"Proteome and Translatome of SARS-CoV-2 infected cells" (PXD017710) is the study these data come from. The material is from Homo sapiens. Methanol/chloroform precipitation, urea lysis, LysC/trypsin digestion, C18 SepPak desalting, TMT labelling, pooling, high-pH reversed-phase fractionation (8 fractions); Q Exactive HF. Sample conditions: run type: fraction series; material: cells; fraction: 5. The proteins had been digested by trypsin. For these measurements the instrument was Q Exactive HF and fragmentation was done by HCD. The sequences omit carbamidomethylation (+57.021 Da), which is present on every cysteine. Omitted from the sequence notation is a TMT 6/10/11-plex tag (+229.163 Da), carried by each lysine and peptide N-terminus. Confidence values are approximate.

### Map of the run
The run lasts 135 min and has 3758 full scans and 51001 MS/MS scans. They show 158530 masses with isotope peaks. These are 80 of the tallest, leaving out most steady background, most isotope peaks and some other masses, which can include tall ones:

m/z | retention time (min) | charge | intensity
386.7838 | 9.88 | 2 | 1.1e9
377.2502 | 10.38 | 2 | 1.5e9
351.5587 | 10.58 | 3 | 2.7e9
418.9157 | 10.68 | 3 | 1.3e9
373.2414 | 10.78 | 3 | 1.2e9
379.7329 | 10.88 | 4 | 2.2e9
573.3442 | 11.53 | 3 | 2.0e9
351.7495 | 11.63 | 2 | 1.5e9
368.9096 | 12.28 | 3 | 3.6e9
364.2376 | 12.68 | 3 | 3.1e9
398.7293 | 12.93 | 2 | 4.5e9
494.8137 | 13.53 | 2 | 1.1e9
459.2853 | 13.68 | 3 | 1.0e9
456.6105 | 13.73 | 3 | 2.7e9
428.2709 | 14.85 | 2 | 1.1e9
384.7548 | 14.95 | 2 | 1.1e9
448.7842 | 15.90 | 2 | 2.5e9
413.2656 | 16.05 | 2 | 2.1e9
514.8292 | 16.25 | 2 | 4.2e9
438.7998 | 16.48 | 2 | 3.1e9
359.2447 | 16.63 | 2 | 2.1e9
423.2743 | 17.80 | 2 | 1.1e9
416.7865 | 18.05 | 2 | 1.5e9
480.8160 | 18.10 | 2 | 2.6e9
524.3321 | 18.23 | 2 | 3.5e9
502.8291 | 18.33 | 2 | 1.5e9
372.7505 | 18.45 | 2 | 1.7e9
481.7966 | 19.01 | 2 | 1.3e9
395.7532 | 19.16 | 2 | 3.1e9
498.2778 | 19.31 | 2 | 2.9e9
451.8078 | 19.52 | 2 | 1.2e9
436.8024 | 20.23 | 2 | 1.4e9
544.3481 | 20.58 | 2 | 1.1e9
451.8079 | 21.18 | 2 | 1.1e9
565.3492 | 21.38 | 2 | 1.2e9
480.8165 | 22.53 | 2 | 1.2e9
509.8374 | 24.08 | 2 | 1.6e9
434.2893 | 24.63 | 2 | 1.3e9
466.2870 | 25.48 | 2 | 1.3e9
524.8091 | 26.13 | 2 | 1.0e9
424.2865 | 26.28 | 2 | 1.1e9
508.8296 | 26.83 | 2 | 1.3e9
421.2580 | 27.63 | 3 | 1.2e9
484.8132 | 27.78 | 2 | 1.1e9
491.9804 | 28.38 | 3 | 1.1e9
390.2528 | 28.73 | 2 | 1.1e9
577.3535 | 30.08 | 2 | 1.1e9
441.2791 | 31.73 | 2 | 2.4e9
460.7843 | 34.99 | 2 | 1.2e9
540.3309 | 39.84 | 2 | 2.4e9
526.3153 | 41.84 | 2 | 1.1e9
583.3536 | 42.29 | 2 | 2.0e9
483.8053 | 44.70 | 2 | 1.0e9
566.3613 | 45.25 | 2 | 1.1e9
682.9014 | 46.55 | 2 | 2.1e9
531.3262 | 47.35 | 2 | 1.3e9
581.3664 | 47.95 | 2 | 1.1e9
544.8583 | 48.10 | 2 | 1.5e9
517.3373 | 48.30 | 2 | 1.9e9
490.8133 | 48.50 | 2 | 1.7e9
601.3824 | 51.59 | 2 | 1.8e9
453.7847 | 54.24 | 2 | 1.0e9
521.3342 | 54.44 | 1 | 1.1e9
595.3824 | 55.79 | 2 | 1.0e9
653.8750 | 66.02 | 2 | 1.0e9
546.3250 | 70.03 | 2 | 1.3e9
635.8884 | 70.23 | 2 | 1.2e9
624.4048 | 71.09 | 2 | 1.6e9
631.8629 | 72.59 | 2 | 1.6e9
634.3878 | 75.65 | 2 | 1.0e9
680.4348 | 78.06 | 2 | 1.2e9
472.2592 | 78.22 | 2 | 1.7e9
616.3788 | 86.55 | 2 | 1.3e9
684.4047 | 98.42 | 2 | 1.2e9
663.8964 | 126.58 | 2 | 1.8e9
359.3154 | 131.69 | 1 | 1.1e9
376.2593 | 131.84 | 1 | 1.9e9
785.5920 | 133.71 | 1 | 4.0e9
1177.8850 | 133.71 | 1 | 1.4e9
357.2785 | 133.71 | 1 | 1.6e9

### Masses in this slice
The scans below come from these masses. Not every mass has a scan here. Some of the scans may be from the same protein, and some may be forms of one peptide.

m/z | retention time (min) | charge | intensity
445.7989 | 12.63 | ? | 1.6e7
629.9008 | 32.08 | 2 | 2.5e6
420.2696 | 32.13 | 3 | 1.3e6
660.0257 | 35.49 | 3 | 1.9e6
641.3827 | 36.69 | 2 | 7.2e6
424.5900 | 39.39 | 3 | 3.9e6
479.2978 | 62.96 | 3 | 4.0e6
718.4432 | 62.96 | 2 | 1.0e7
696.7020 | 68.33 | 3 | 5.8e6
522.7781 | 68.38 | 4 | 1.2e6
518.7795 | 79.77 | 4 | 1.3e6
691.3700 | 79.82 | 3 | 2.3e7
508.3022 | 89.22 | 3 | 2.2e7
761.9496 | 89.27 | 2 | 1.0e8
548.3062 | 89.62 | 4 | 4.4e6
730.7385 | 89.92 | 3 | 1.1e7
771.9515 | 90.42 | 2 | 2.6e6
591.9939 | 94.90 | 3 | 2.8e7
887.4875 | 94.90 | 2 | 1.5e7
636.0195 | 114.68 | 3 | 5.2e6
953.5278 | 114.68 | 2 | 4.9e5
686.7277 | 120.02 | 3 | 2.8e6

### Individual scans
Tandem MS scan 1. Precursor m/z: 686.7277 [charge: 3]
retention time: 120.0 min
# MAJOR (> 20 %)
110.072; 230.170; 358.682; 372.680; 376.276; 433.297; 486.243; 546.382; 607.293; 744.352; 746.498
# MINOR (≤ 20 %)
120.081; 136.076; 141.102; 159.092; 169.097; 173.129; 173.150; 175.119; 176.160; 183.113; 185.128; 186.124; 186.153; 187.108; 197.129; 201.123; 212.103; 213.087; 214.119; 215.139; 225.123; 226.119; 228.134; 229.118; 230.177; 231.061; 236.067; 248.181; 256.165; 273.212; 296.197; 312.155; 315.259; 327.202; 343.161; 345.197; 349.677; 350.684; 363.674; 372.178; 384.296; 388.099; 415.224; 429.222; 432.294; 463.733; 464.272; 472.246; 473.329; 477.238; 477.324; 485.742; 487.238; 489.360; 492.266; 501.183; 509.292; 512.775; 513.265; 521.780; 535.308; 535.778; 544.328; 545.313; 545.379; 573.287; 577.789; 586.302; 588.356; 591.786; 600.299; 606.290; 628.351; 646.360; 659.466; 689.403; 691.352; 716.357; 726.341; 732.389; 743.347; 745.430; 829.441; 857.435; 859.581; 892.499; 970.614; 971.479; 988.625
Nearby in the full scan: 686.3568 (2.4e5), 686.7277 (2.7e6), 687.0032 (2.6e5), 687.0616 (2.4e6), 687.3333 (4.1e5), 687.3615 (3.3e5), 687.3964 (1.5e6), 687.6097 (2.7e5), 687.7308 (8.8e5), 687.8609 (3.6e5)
Ranking:
* DFN[+0.9840]HINVELSLLGK (0.99)
Protein: Large ribosomal subunit protein uL6 (RPL9, P32969)
Assigned peaks: 376.276 (y1), 433.297 (y2), 546.382 (y3), 659.466 (y4), 746.498 (y5), 859.581 (y6), 988.625 (y7), 345.197 (b1), 492.266 (b2), 607.293 (b3), 744.352 (b4), 372.680 (b4^2), 857.435 (b5), 429.222 (b5^2), 971.479 (b6), 486.243 (b6^2), 535.778 (b7^2), 600.299 (b8^2), 970.614 (y7-H2O), 726.341 (b4-H2O), 363.674 (b4-H2O^2), 477.238 (b6-H2O^2), 591.786 (b8-NH3^2), 691.352 (b10-H2O^2), 464.272 (a2), 716.357 (a4), 829.441 (a5), 173.129 (internal LS-CO), 183.113 (internal LS-H2O), 186.124 (internal NV-CO), 201.123 (internal LS), 214.119 (internal NV), 228.134 (internal IN), 229.118 (internal VE), 327.202 (internal INV), 343.161 (internal NVE), 110.072 (H immonium), 120.081 (F immonium), 230.170 (tag ion)

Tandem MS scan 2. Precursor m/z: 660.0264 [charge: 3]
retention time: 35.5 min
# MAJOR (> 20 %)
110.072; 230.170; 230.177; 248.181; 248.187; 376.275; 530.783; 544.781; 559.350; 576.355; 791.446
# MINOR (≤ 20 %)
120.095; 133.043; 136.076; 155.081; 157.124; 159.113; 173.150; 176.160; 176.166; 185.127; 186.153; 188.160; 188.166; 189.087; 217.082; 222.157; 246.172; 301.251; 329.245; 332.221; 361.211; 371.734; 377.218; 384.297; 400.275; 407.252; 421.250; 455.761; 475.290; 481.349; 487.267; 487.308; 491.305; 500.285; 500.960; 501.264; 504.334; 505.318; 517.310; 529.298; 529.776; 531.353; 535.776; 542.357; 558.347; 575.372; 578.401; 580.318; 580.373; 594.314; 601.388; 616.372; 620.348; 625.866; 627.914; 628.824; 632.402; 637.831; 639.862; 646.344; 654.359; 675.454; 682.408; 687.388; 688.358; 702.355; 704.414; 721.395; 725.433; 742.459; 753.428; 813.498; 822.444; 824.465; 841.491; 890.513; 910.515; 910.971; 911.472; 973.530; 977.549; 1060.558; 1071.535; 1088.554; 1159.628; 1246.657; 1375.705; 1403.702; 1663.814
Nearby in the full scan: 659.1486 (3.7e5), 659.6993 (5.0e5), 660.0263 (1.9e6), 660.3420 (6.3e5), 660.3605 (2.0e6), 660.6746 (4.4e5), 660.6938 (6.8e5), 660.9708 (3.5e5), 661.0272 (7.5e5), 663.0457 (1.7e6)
Ranking:
* MRPGVACSVSQ[+0.9840]AQK (0.90)
* MRPGVACSVSQAQ[+0.9840]K (0.10)
Positional isomers that this scan does not fully resolve.
Protein: Large ribosomal subunit protein uL6 (RPL9, P32969)
Assigned peaks, assuming the first: 376.275 (y1), 504.334 (y2), 575.372 (y3), 704.414 (y4), 791.446 (y5), 890.513 (y6), 977.549 (y7), 361.211 (b1), 517.310 (b2), 841.491 (b6), 421.250 (b6^2), 501.264 (b7^2), 1088.554 (b8), 544.781 (b8^2), 594.314 (b9^2), 637.831 (b10^2), 1403.702 (b11), 702.355 (b11^2), 487.308 (y2-NH3), 558.347 (y3-NH3), 687.388 (y4-NH3), 500.285 (b2-NH3), 753.428 (b5-NH3), 377.218 (b5-NH3^2), 824.465 (b6-NH3), 1071.535 (b8-NH3), 535.776 (b8-H2O^2), 628.824 (b10-H2O^2), 813.498 (a6), 1060.558 (a8), 1375.705 (a11), 133.043 (C(cam) immonium), 230.170 (tag ion)

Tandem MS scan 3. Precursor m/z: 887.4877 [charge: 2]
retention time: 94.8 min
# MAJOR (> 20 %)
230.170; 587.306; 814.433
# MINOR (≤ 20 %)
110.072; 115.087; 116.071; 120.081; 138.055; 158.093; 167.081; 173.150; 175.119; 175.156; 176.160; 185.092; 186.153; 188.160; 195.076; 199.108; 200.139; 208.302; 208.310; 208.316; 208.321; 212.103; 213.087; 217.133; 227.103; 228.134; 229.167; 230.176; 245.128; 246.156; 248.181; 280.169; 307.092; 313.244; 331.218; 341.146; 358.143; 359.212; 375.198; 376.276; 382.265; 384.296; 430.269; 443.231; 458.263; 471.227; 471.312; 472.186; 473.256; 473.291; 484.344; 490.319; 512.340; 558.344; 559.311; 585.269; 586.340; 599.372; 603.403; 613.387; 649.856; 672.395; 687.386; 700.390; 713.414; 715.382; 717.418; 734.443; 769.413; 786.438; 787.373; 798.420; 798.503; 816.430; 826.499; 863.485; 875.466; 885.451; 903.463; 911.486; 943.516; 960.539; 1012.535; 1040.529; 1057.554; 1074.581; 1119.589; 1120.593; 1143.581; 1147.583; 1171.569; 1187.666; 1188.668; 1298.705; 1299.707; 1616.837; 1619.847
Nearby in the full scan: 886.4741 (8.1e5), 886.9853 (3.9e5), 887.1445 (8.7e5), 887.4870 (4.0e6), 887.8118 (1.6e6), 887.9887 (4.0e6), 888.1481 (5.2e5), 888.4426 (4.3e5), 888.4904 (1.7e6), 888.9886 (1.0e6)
Ranking:
* PMEINPEMLNK (0.99)
Protein: Ubiquitin carboxyl-terminal hydrolase isozyme L1 (UCHL1, P09936)
Assigned peaks: 376.276 (y1), 490.319 (y2), 603.403 (y3), 734.443 (y4), 863.485 (y5), 960.539 (y6), 1074.581 (y7), 1187.666 (y8), 458.263 (b2), 587.306 (b3), 700.390 (b4), 814.433 (b5), 911.486 (b6), 1040.529 (b7), 1171.569 (b8), 473.291 (y2-NH3), 717.418 (y4-NH3), 943.516 (y6-NH3), 1057.554 (y7-NH3), 1298.705 (y9-H2O), 649.856 (y9-H2O^2), 430.269 (a2), 559.311 (a3), 672.395 (a4), 786.438 (a5), 1012.535 (a7), 1143.581 (a8), 199.108 (internal PE-CO), 200.139 (internal IN-CO), 212.103 (internal NP), 227.103 (internal PE), 228.134 (internal IN), 341.146 (internal NPE), 358.143 (internal PEM), 471.227 (internal PEML), 472.186 (internal NPEM), 585.269 (internal PEMLN), 230.170 (tag ion), 1188.668 (y8 iso1), 1299.707 (y9-H2O iso1)

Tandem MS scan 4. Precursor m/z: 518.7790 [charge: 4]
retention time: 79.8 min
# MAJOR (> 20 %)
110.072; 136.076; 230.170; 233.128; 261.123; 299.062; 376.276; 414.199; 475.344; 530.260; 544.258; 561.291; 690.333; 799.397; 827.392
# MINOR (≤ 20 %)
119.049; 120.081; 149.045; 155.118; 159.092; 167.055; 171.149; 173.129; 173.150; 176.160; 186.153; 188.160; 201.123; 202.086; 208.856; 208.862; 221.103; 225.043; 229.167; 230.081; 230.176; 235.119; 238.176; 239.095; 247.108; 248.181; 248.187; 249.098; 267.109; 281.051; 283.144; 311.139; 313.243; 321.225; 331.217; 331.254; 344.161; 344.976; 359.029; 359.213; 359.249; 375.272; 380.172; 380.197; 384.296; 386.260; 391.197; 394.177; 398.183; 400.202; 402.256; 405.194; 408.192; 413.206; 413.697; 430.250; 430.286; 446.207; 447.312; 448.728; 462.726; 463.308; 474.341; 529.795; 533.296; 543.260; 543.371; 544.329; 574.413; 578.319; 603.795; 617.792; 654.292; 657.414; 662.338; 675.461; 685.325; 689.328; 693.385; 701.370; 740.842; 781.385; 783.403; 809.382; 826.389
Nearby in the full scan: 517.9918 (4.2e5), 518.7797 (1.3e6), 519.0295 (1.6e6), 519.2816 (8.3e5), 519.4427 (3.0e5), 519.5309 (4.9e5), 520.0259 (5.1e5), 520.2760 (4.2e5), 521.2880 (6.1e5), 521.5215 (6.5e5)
Ranking:
* EAMEHPYFYTVVK (0.99)
Protein: Casein kinase II subunit alpha (CSNK2A1, P68400) (or a close relative)
Assigned peaks: 376.276 (y1), 475.344 (y2), 238.176 (y2^2), 574.413 (y3), 675.461 (y4), 359.213 (b1), 430.250 (b2), 561.291 (b3), 690.333 (b4), 827.392 (b5), 414.199 (b5^2), 462.726 (b6^2), 544.258 (b7^2), 617.792 (b8^2), 359.249 (y1-NH3), 809.382 (b5-H2O), 405.194 (b5-H2O^2), 740.842 (b10-H2O^2), 331.217 (a1), 402.256 (a2), 533.296 (a3), 662.338 (a4), 799.397 (a5), 173.129 (internal TV-CO), 201.123 (internal TV), 233.128 (internal PY-CO), 235.119 (internal HP), 249.098 (internal EH-H2O), 261.123 (internal PY), 267.109 (internal EH), 283.144 (internal YF-CO), 311.139 (internal YF), 398.183 (internal HPY), 408.192 (internal PYF), 110.072 (H immonium), 120.081 (F immonium), 136.076 (Y immonium), 230.170 (tag ion)

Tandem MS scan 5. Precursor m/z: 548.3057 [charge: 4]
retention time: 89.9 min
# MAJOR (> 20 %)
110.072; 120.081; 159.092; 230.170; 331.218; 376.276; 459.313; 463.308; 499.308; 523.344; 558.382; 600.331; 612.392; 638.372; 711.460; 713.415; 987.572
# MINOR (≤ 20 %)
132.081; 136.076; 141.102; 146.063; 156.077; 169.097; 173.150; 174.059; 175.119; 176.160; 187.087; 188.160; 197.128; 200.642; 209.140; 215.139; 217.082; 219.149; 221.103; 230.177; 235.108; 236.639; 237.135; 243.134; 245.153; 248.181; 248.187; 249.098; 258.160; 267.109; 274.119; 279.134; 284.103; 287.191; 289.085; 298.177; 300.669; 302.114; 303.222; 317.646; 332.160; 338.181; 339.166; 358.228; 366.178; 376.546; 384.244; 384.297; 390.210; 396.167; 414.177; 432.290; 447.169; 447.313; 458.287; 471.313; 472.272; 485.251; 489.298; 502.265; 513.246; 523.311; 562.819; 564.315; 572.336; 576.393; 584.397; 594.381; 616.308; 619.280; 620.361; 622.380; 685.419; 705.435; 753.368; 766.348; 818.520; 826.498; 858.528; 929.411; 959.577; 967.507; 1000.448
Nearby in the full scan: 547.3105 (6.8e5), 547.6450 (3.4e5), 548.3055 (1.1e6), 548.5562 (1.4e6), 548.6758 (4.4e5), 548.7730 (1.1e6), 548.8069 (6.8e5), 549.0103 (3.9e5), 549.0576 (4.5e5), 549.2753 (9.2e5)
Ranking:
* TPALVFEHVNNTDFK (0.99)
Protein: Casein kinase II subunit alpha (CSNK2A1, P68400) (or a close relative)
Assigned peaks: 376.276 (y1), 523.344 (y2), 638.372 (y3), 967.507 (y6), 331.218 (b1), 499.308 (b3), 612.392 (b4), 711.460 (b5), 858.528 (b6), 987.572 (b7), 562.819 (b8^2), 620.361 (y3-H2O), 594.381 (b4-H2O), 303.222 (a1), 471.313 (a3), 584.397 (a4), 959.577 (a7), 141.102 (internal PA-CO), 169.097 (internal PA), 209.140 (internal HV-CO), 217.082 (internal TD), 237.135 (internal HV), 249.098 (internal EH-H2O), 267.109 (internal EH), 366.178 (internal EHV), 396.167 (internal FEH-H2O), 414.177 (internal FEH), 513.246 (internal VFEH), 110.072 (H immonium), 120.081 (F immonium), 230.170 (tag ion)

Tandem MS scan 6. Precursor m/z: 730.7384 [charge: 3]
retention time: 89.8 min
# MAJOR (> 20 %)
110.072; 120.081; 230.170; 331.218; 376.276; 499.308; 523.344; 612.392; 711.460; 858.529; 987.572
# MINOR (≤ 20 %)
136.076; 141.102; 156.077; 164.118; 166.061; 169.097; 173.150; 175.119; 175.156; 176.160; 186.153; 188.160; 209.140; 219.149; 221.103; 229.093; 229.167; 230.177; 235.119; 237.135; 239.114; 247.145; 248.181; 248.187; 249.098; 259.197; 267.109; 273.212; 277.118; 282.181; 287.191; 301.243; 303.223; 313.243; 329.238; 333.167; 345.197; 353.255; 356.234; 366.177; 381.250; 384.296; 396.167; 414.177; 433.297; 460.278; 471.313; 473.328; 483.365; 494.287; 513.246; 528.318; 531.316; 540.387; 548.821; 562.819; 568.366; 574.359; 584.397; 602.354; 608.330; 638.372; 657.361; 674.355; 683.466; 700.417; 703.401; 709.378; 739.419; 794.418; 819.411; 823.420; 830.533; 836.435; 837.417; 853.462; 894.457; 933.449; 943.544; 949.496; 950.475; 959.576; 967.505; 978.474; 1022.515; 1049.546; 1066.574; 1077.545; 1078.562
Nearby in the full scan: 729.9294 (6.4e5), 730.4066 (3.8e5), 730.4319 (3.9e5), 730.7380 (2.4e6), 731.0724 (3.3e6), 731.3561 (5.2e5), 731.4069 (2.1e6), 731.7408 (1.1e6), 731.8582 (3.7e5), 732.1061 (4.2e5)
The same neutral mass as scan 5, at another charge and at about the same time. The peaks in common include that scan's b5, b6, b7, b8^2, y1, y2, y3 and y6.
Ranking:
* TPALVFEHVNNTDFK (0.99)
Protein: Casein kinase II subunit alpha (CSNK2A1, P68400) (or a close relative)
Assigned peaks: 376.276 (y1), 523.344 (y2), 638.372 (y3), 739.419 (y4), 853.462 (y5), 967.505 (y6), 1066.574 (y7), 331.218 (b1), 499.308 (b3), 612.392 (b4), 711.460 (b5), 858.529 (b6), 987.572 (b7), 562.819 (b8^2), 836.435 (y5-NH3), 949.496 (y6-H2O), 950.475 (y6-NH3), 1049.546 (y7-NH3), 303.223 (a1), 471.313 (a3), 584.397 (a4), 683.466 (a5), 830.533 (a6), 959.576 (a7), 141.102 (internal PA-CO), 169.097 (internal PA), 209.140 (internal HV-CO), 219.149 (internal VF-CO), 229.093 (internal NN), 237.135 (internal HV), 239.114 (internal EH-CO), 247.145 (internal VF), 249.098 (internal EH-H2O), 267.109 (internal EH), 277.118 (internal FE), 282.181 (internal PAL), 366.177 (internal EHV), 381.250 (internal PALV), 396.167 (internal FEH-H2O), 414.177 (internal FEH), 513.246 (internal VFEH), 528.318 (internal PALVF), 657.361 (internal PALVFE), 110.072 (H immonium), 120.081 (F immonium), 230.170 (tag ion)

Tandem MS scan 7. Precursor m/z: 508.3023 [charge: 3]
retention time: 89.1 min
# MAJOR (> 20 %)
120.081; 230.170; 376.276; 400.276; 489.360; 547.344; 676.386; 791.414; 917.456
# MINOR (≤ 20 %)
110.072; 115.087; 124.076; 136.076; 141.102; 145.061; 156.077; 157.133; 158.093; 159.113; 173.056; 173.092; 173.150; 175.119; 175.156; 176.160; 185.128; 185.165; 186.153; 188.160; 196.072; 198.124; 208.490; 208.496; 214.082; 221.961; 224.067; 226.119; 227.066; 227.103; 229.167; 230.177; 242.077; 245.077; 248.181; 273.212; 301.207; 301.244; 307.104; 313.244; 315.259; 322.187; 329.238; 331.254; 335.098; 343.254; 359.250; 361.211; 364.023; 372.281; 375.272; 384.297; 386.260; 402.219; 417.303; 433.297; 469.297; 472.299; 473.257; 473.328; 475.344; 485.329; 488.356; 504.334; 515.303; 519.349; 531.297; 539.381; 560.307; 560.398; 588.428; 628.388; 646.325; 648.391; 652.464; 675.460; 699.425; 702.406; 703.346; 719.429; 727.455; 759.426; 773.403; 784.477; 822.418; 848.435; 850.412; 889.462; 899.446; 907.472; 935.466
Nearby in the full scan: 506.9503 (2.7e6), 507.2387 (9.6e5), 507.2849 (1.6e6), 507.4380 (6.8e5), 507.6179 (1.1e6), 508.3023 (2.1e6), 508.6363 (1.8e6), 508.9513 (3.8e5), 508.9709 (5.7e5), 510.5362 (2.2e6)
Ranking:
* LGFEDGSVLK (0.99)
Protein: Ubiquitin carboxyl-terminal hydrolase isozyme L1 (UCHL1, P09936)
Assigned peaks: 376.276 (y1), 489.360 (y2), 588.428 (y3), 675.460 (y4), 343.254 (b1), 400.276 (b2), 547.344 (b3), 676.386 (b4), 791.414 (b5), 848.435 (b6), 935.466 (b7), 359.250 (y1-NH3), 773.403 (b5-H2O), 917.456 (b7-H2O), 315.259 (a1), 372.281 (a2), 519.349 (a3), 648.391 (a4), 907.472 (a7), 145.061 (internal GS), 173.056 (internal DG), 227.066 (internal ED-H2O), 245.077 (internal ED), 120.081 (F immonium), 230.170 (tag ion)

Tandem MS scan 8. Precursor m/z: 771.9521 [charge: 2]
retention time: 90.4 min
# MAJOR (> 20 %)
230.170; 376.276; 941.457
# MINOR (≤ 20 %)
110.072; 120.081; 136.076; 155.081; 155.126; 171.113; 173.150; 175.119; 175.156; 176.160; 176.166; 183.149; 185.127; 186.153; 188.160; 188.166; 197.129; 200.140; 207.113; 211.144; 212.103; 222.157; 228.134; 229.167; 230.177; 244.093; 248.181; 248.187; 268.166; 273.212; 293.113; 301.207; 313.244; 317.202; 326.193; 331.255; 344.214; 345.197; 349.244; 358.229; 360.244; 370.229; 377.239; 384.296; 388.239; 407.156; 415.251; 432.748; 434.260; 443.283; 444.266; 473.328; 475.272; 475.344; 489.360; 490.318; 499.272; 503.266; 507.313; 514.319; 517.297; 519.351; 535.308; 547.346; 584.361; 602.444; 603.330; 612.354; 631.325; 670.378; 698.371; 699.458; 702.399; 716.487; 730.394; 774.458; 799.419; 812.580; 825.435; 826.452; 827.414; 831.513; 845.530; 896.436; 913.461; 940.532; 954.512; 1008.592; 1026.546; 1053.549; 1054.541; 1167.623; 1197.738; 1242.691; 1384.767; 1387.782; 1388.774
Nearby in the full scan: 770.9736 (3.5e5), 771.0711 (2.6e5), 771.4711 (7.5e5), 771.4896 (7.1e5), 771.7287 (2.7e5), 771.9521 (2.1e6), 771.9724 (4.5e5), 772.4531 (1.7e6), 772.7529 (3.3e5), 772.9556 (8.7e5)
Ranking:
* ASFYENIIK (0.99)
Protein: Dedicator of cytokinesis protein 5 (DOCK5, Q9H7D0)
Assigned peaks: 376.276 (y1), 489.360 (y2), 602.444 (y3), 716.487 (y4), 845.530 (y5), 1008.592 (y6), 1242.691 (y8), 301.207 (b1), 388.239 (b2), 535.308 (b3), 698.371 (b4), 827.414 (b5), 941.457 (b6), 1054.541 (b7), 1167.623 (b8), 699.458 (y4-NH3), 370.229 (b2-H2O), 517.297 (b3-H2O), 273.212 (a1), 360.244 (a2), 507.313 (a3), 670.378 (a4), 799.419 (a5), 913.461 (a6), 1026.546 (a7), 200.140 (internal NI-CO), 228.134 (internal NI), 244.093 (internal EN), 293.113 (internal YE), 407.156 (internal YEN), 120.081 (F immonium), 136.076 (Y immonium), 230.170 (tag ion)
Another precursor seems to contribute: SGEQVPLLLK, charge 2, m/z 771.49; its peaks: 503.266 (b3), 631.325 (b4), 730.394 (b5), 812.580 (y5), 940.532 (b7)

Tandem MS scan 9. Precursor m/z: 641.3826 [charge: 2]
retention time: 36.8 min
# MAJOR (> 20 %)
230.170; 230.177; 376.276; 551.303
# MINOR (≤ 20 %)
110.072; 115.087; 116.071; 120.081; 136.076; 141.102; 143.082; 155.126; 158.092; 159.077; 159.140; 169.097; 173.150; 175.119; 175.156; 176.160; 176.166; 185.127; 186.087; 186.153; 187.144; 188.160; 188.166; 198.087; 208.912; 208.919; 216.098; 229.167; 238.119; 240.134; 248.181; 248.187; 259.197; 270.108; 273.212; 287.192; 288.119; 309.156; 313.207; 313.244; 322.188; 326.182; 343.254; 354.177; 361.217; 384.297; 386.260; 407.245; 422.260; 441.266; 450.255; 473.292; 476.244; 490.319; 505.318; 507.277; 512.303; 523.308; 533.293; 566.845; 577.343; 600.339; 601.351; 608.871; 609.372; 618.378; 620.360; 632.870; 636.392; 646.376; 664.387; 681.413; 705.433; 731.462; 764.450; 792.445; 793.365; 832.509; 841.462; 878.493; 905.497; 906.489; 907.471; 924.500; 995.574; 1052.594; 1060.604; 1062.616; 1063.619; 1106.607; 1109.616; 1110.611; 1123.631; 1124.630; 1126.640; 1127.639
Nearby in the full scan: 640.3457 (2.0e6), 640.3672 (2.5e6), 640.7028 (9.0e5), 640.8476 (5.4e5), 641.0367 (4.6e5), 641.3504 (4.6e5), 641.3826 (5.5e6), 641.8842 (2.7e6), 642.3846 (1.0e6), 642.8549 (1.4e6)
Ranking:
* GYTLQNK (0.99)
Protein: Dedicator of cytokinesis protein 5 (DOCK5, Q9H7D0)
Assigned peaks: 376.276 (y1), 490.319 (y2), 618.378 (y3), 731.462 (y4), 832.509 (y5), 995.574 (y6), 287.192 (b1), 450.255 (b2), 551.303 (b3), 664.387 (b4), 792.445 (b5), 906.489 (b6), 473.292 (y2-NH3), 601.351 (y3-NH3), 533.293 (b3-H2O), 646.376 (b4-H2O), 259.197 (a1), 422.260 (a2), 523.308 (a3), 636.392 (a4), 764.450 (a5), 878.493 (a6), 632.870 (precursor-NH3^2), 136.076 (Y immonium), 230.170 (tag ion)

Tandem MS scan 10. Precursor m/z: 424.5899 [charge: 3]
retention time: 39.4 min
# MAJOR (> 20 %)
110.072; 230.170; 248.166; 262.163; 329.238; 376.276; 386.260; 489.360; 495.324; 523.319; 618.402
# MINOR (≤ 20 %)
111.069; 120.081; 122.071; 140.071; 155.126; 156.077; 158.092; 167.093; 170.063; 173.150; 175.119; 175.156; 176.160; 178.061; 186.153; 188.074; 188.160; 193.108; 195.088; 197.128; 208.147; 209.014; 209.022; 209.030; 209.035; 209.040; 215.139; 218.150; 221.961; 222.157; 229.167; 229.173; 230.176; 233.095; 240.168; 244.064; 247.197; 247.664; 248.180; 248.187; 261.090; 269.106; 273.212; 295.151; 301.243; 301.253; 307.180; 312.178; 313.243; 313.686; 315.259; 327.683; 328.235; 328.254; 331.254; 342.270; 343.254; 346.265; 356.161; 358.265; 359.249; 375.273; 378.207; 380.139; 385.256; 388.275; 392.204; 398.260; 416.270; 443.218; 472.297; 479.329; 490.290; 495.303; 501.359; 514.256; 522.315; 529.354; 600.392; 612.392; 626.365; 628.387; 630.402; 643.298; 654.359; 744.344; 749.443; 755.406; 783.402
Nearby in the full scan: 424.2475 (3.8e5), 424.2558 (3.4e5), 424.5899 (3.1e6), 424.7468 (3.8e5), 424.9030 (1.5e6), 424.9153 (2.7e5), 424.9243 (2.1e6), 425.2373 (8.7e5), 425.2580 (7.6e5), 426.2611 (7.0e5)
Ranking:
* VGHMELK (0.99)
Protein: Dedicator of cytokinesis protein 5 (DOCK5, Q9H7D0)
Assigned peaks: 376.276 (y1), 489.360 (y2), 618.402 (y3), 749.443 (y4), 329.238 (b1), 386.260 (b2), 523.319 (b3), 262.163 (b3^2), 654.359 (b4), 327.683 (b4^2), 783.402 (b5), 392.204 (b5^2), 359.249 (y1-NH3), 600.392 (y3-H2O), 301.243 (a1), 358.265 (a2), 495.324 (a3), 626.365 (a4), 755.406 (a5), 167.093 (internal GH-CO), 195.088 (internal GH), 233.095 (internal ME-CO), 261.090 (internal ME), 269.106 (internal HM), 110.072 (H immonium), 230.170 (tag ion)
Another precursor seems to contribute: VSITEAMHR, charge 3, m/z 424.90; its peaks: 175.119 (y1), 312.178 (y2), 416.270 (b2), 443.218 (y3), 514.256 (y4), 529.354 (b3), 630.402 (b4), 643.298 (y5), 744.344 (y6)

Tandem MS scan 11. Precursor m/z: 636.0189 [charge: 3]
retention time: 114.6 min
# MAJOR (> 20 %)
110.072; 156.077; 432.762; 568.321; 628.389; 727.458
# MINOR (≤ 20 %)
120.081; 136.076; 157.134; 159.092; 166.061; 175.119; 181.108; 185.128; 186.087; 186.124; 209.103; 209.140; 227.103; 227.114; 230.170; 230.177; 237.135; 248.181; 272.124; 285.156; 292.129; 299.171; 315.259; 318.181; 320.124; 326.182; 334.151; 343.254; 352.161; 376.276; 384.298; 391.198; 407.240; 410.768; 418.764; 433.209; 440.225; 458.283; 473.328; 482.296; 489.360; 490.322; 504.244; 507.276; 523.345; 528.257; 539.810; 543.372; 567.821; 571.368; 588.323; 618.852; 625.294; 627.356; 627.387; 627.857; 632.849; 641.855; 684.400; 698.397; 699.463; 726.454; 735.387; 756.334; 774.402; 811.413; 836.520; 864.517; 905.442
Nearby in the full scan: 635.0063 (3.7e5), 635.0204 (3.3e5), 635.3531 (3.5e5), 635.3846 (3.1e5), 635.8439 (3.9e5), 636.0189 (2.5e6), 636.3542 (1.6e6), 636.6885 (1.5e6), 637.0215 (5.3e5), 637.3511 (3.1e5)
Ranking:
* IDLGVHVDGFIANVAH (0.99)
Protein: Proliferation-associated protein 2G4 (PA2G4, Q9UQ80)
Assigned peaks: 156.077 (y1), 227.114 (y2), 326.182 (y3), 440.225 (y4), 343.254 (b1), 458.283 (b2), 571.368 (b3), 628.389 (b4), 727.458 (b5), 864.517 (b6), 432.762 (b6^2), 482.296 (b7^2), 539.810 (b8^2), 568.321 (b9^2), 641.855 (b10^2), 698.397 (b11^2), 209.103 (y2-H2O), 811.413 (y8-NH3), 632.849 (b10-H2O^2), 315.259 (a1), 543.372 (a3), 699.463 (a5), 836.520 (a6), 157.134 (internal IA-CO), 185.128 (internal IA), 186.087 (internal AN), 209.140 (internal VH-CO), 237.135 (internal VH), 272.124 (internal VDG), 285.156 (internal ANV), 299.171 (internal IAN), 318.181 (internal GFI), 320.124 (internal DGF), 352.161 (internal HVD), 407.240 (internal LGVH), 433.209 (internal DGFI), 110.072 (H immonium), 120.081 (F immonium), 230.170 (tag ion)

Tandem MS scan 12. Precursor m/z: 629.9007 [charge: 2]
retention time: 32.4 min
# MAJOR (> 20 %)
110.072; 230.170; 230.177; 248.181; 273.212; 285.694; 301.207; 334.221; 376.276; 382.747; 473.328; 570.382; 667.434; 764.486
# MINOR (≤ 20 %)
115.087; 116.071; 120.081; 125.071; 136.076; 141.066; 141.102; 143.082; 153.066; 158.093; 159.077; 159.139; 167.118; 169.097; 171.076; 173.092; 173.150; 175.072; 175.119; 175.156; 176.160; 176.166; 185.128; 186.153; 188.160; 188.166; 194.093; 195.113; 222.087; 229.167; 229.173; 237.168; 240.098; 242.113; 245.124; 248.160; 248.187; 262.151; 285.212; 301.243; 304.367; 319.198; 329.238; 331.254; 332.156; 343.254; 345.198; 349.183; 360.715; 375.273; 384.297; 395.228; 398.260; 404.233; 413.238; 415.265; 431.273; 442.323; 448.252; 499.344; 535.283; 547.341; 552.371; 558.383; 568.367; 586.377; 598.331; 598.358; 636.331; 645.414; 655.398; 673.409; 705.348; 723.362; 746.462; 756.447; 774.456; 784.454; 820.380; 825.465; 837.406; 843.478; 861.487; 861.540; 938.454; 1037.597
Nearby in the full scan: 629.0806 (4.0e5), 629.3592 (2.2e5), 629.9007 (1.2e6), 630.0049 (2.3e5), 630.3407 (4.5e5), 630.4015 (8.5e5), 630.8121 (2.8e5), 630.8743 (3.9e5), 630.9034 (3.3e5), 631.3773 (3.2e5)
Ranking:
* APPPPPPK (0.99)
Protein: Dedicator of cytokinesis protein 5 (DOCK5, Q9H7D0)
Assigned peaks: 376.276 (y1), 473.328 (y2), 570.382 (y3), 667.434 (y4), 334.221 (y4^2), 764.486 (y5), 382.747 (y5^2), 861.540 (y6), 431.273 (y6^2), 301.207 (b1), 398.260 (b2), 552.371 (y3-H2O), 273.212 (a1), 230.170 (tag ion)

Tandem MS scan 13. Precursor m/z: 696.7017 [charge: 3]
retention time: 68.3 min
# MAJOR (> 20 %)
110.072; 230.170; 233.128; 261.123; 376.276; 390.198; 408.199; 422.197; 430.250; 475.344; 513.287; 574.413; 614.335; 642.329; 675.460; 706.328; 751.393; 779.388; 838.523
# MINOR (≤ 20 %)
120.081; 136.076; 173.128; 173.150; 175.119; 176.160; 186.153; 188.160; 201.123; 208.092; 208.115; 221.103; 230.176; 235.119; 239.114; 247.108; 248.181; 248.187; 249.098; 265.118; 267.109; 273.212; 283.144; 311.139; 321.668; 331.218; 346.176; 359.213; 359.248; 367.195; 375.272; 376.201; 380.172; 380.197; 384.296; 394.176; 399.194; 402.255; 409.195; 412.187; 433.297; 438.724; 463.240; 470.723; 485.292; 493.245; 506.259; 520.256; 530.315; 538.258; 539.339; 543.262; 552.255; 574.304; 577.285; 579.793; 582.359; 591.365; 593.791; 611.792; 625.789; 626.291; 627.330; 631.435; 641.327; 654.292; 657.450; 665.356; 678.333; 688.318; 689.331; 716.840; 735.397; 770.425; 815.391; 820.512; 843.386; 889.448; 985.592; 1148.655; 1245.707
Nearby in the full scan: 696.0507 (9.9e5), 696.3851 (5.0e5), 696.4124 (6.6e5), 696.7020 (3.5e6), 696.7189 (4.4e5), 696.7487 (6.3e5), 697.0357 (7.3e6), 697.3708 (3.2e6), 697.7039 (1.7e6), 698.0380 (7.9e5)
Relative to scan 4, the neutral mass is about 16.00 Da heavier. The peaks in common include scan 4's b1, b2, y1, y2, y3 and y4. Shifted by that mass, divided by the ion's charge: scan 4's b3 to 577.285, b4 to 706.328, b5 to 843.386, b5^2 to 422.197, b6^2 to 470.723.
Ranking:
* EAM[+15.9949]EHPYFYTVVK (0.99)
Protein: Casein kinase II subunit alpha (CSNK2A1, P68400) (or a close relative)
Assigned peaks: 376.276 (y1), 475.344 (y2), 574.413 (y3), 675.460 (y4), 838.523 (y5), 985.592 (y6), 1148.655 (y7), 1245.707 (y8), 359.213 (b1), 430.250 (b2), 577.285 (b3), 706.328 (b4), 843.386 (b5), 422.197 (b5^2), 470.723 (b6^2), 552.255 (b7^2), 625.789 (b8^2), 359.248 (y1-NH3), 657.450 (y4-H2O), 820.512 (y5-H2O), 513.287 (b3-CH4SO), 642.329 (b4-CH4SO), 688.318 (b4-H2O), 779.388 (b5-CH4SO), 331.218 (a1), 402.255 (a2), 678.333 (a4), 815.391 (a5), 173.128 (internal TV-CO), 201.123 (internal TV), 233.128 (internal PY-CO), 235.119 (internal HP), 239.114 (internal EH-CO), 247.108 (internal YT-H2O), 249.098 (internal EH-H2O), 261.123 (internal PY), 265.118 (internal YT), 267.109 (internal EH), 283.144 (internal YF-CO), 311.139 (internal YF), 394.176 (internal FYT-H2O), 412.187 (internal FYT), 110.072 (H immonium), 120.081 (F immonium), 136.076 (Y immonium), 230.170 (tag ion), 626.291 (b8^2 iso1)

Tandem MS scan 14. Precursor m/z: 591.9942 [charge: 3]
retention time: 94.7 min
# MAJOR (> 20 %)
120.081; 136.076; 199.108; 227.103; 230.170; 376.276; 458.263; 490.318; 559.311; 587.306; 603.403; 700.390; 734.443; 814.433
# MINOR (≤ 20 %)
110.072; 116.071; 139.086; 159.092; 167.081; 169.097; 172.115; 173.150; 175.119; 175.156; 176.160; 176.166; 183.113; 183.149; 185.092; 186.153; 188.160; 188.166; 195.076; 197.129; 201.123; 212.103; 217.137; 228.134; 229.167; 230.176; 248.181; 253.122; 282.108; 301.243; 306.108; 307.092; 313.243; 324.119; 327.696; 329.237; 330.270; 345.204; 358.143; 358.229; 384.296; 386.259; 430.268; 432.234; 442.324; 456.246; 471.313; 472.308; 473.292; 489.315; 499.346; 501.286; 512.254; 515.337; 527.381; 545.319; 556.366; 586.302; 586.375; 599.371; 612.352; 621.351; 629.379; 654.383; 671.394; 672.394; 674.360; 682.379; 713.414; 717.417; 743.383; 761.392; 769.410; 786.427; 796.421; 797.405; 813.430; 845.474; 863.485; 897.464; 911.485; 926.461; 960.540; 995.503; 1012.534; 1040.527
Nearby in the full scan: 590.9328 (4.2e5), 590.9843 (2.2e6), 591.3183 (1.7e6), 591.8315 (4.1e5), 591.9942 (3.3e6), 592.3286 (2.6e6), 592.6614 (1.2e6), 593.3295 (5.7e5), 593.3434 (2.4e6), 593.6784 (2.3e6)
The same neutral mass as scan 3, in a different charge state and at about the same time. Shared peaks include that scan's b6, b7, y1, y2, y3, y4, y5 and y6.
Ranking:
* PMEINPEMLNK (0.99)
Protein: Ubiquitin carboxyl-terminal hydrolase isozyme L1 (UCHL1, P09936)
Assigned peaks: 376.276 (y1), 490.318 (y2), 603.403 (y3), 734.443 (y4), 863.485 (y5), 960.540 (y6), 458.263 (b2), 587.306 (b3), 700.390 (b4), 814.433 (b5), 911.485 (b6), 1040.527 (b7), 472.308 (y2-H2O), 473.292 (y2-NH3), 586.375 (y3-NH3), 717.417 (y4-NH3), 845.474 (y5-H2O), 682.379 (b4-H2O), 796.421 (b5-H2O), 797.405 (b5-NH3), 430.268 (a2), 559.311 (a3), 672.394 (a4), 1012.534 (a7), 199.108 (internal PE-CO), 212.103 (internal NP), 227.103 (internal PE), 228.134 (internal IN), 358.143 (internal PEM), 230.170 (tag ion)

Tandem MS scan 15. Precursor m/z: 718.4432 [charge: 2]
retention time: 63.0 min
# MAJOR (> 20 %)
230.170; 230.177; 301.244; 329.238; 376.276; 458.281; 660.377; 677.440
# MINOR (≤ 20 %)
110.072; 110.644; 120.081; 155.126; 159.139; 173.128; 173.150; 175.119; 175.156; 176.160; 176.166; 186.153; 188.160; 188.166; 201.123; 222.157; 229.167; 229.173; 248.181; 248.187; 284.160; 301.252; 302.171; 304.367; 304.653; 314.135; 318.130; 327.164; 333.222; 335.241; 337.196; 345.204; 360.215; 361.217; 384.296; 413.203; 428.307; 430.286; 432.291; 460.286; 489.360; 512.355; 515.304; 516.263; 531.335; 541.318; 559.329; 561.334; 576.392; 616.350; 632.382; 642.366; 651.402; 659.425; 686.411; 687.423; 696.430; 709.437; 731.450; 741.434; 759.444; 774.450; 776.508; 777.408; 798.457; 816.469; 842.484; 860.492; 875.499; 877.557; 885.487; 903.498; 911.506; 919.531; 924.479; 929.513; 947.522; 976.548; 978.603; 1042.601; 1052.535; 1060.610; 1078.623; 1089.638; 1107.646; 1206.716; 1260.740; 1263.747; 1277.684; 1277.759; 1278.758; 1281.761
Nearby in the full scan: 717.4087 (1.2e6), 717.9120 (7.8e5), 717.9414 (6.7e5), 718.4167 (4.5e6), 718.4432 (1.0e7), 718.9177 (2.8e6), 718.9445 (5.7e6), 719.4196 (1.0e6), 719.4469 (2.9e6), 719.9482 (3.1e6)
Ranking:
* VETTVTSLK (0.99)
Protein: Tumor protein D53 (TPD52L1, Q16890)
Assigned peaks: 376.276 (y1), 489.360 (y2), 576.392 (y3), 677.440 (y4), 776.508 (y5), 877.557 (y6), 978.603 (y7), 1107.646 (y8), 329.238 (b1), 458.281 (b2), 559.329 (b3), 660.377 (b4), 759.444 (b5), 860.492 (b6), 947.522 (b7), 1060.610 (b8), 659.425 (y4-H2O), 1089.638 (y8-H2O), 541.318 (b3-H2O), 642.366 (b4-H2O), 741.434 (b5-H2O), 842.484 (b6-H2O), 929.513 (b7-H2O), 1042.601 (b8-H2O), 301.244 (a1), 430.286 (a2), 531.335 (a3), 632.382 (a4), 731.450 (a5), 919.531 (a7), 709.437 (precursor-H2O^2), 173.128 (internal TV-CO), 201.123 (internal TV), 284.160 (internal TTV-H2O), 302.171 (internal TTV), 230.170 (tag ion)

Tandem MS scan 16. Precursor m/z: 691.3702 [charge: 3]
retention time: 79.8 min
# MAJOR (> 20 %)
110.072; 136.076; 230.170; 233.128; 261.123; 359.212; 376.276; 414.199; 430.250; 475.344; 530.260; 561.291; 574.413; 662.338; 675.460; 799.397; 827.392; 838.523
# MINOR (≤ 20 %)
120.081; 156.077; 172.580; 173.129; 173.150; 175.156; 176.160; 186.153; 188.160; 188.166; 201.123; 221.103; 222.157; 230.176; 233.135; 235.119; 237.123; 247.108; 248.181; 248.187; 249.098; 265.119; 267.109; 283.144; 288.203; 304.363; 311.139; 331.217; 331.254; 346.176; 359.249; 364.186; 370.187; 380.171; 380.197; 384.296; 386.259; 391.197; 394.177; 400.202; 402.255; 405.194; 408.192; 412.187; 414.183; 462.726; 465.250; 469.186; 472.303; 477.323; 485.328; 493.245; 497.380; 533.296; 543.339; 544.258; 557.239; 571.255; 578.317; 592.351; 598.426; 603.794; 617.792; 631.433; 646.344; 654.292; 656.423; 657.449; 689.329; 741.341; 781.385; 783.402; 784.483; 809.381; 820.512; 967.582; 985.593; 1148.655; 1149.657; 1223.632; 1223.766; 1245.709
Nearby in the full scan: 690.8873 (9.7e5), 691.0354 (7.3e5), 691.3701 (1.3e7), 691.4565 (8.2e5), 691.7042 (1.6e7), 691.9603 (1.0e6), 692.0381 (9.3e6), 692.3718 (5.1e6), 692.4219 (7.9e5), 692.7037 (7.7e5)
Same neutral mass as scan 4, in a different charge state and at about the same time. Recurring here: scan 4's b5^2, b6^2, b7^2, b8^2, y1, y2, y3 and y4.
Ranking:
* EAMEHPYFYTVVK (0.99)
Protein: Casein kinase II subunit alpha (CSNK2A1, P68400) (or a close relative)
Assigned peaks: 376.276 (y1), 475.344 (y2), 574.413 (y3), 675.460 (y4), 838.523 (y5), 985.593 (y6), 1148.655 (y7), 1245.709 (y8), 359.212 (b1), 430.250 (b2), 561.291 (b3), 827.392 (b5), 414.199 (b5^2), 462.726 (b6^2), 544.258 (b7^2), 617.792 (b8^2), 359.249 (y1-NH3), 657.449 (y4-H2O), 820.512 (y5-H2O), 967.582 (y6-H2O), 809.381 (b5-H2O), 405.194 (b5-H2O^2), 331.217 (a1), 402.255 (a2), 533.296 (a3), 799.397 (a5), 173.129 (internal TV-CO), 201.123 (internal TV), 233.128 (internal PY-CO), 235.119 (internal HP), 237.123 (internal YT-CO), 247.108 (internal YT-H2O), 249.098 (internal EH-H2O), 261.123 (internal PY), 265.119 (internal YT), 267.109 (internal EH), 283.144 (internal YF-CO), 311.139 (internal YF), 346.176 (internal YTV-H2O), 364.186 (internal YTV), 394.177 (internal FYT-H2O), 408.192 (internal PYF), 412.187 (internal FYT), 469.186 (internal AMEH), 571.255 (internal PYFY), 110.072 (H immonium), 120.081 (F immonium), 136.076 (Y immonium), 230.170 (tag ion), 1149.657 (y7 iso1)

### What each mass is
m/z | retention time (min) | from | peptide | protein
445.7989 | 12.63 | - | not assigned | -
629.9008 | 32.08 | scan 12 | APPPPPPK | DOCK5
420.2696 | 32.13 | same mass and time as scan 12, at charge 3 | APPPPPPK | DOCK5
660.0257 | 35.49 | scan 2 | MRPGVACSVSQ[+0.9840]AQK (site uncertain) | RPL9
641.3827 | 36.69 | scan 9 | GYTLQNK | DOCK5
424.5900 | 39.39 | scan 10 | VGHMELK | DOCK5
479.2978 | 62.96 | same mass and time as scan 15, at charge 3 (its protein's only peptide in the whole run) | VETTVTSLK | TPD52L1 (rests on one peptide)
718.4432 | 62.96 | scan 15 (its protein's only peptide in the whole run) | VETTVTSLK | TPD52L1 (rests on one peptide)
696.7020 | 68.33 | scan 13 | EAM[+15.9949]EHPYFYTVVK | CSNK2A1 (or a close relative)
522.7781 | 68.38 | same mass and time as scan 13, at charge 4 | EAM[+15.9949]EHPYFYTVVK | CSNK2A1 (or a close relative)
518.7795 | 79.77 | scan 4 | EAMEHPYFYTVVK | CSNK2A1 (or a close relative)
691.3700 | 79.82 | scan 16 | EAMEHPYFYTVVK | CSNK2A1 (or a close relative)
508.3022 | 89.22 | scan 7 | LGFEDGSVLK | UCHL1
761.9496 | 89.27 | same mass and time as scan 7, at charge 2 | LGFEDGSVLK | UCHL1
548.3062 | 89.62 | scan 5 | TPALVFEHVNNTDFK | CSNK2A1 (or a close relative)
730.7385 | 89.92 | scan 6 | TPALVFEHVNNTDFK | CSNK2A1 (or a close relative)
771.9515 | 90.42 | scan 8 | ASFYENIIK | DOCK5
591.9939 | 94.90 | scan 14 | PMEINPEMLNK | UCHL1
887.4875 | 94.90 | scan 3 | PMEINPEMLNK | UCHL1
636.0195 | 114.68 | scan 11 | IDLGVHVDGFIANVAH | PA2G4
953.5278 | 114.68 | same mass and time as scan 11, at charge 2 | IDLGVHVDGFIANVAH | PA2G4
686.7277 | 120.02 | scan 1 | DFN[+0.9840]HINVELSLLGK | RPL9

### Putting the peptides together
- Scans 1 and 2: 2 peptides of Large ribosomal subunit protein uL6 (RPL9, P32969). These scans cover residues 37-50 and 128-141 of its 192 residues.
- Scans 3, 7 and 14: 2 peptides of Ubiquitin carboxyl-terminal hydrolase isozyme L1 (UCHL1, P09936). These scans cover residues 5-15 and 106-115 of its 223 residues.
- Scans 4, 5, 6, 13 and 16: 2 peptides of Casein kinase II subunit alpha (CSNK2A1, P68400). These scans cover residues 108-122 and 317-329 of its 391 residues. Each could also come from a close relative.
- Scans 8, 9, 10 and 12: 4 peptides of Dedicator of cytokinesis protein 5 (DOCK5, Q9H7D0). These scans cover residues 47-53, 303-309, 1346-1354 and 1849-1856 of its 1870 residues.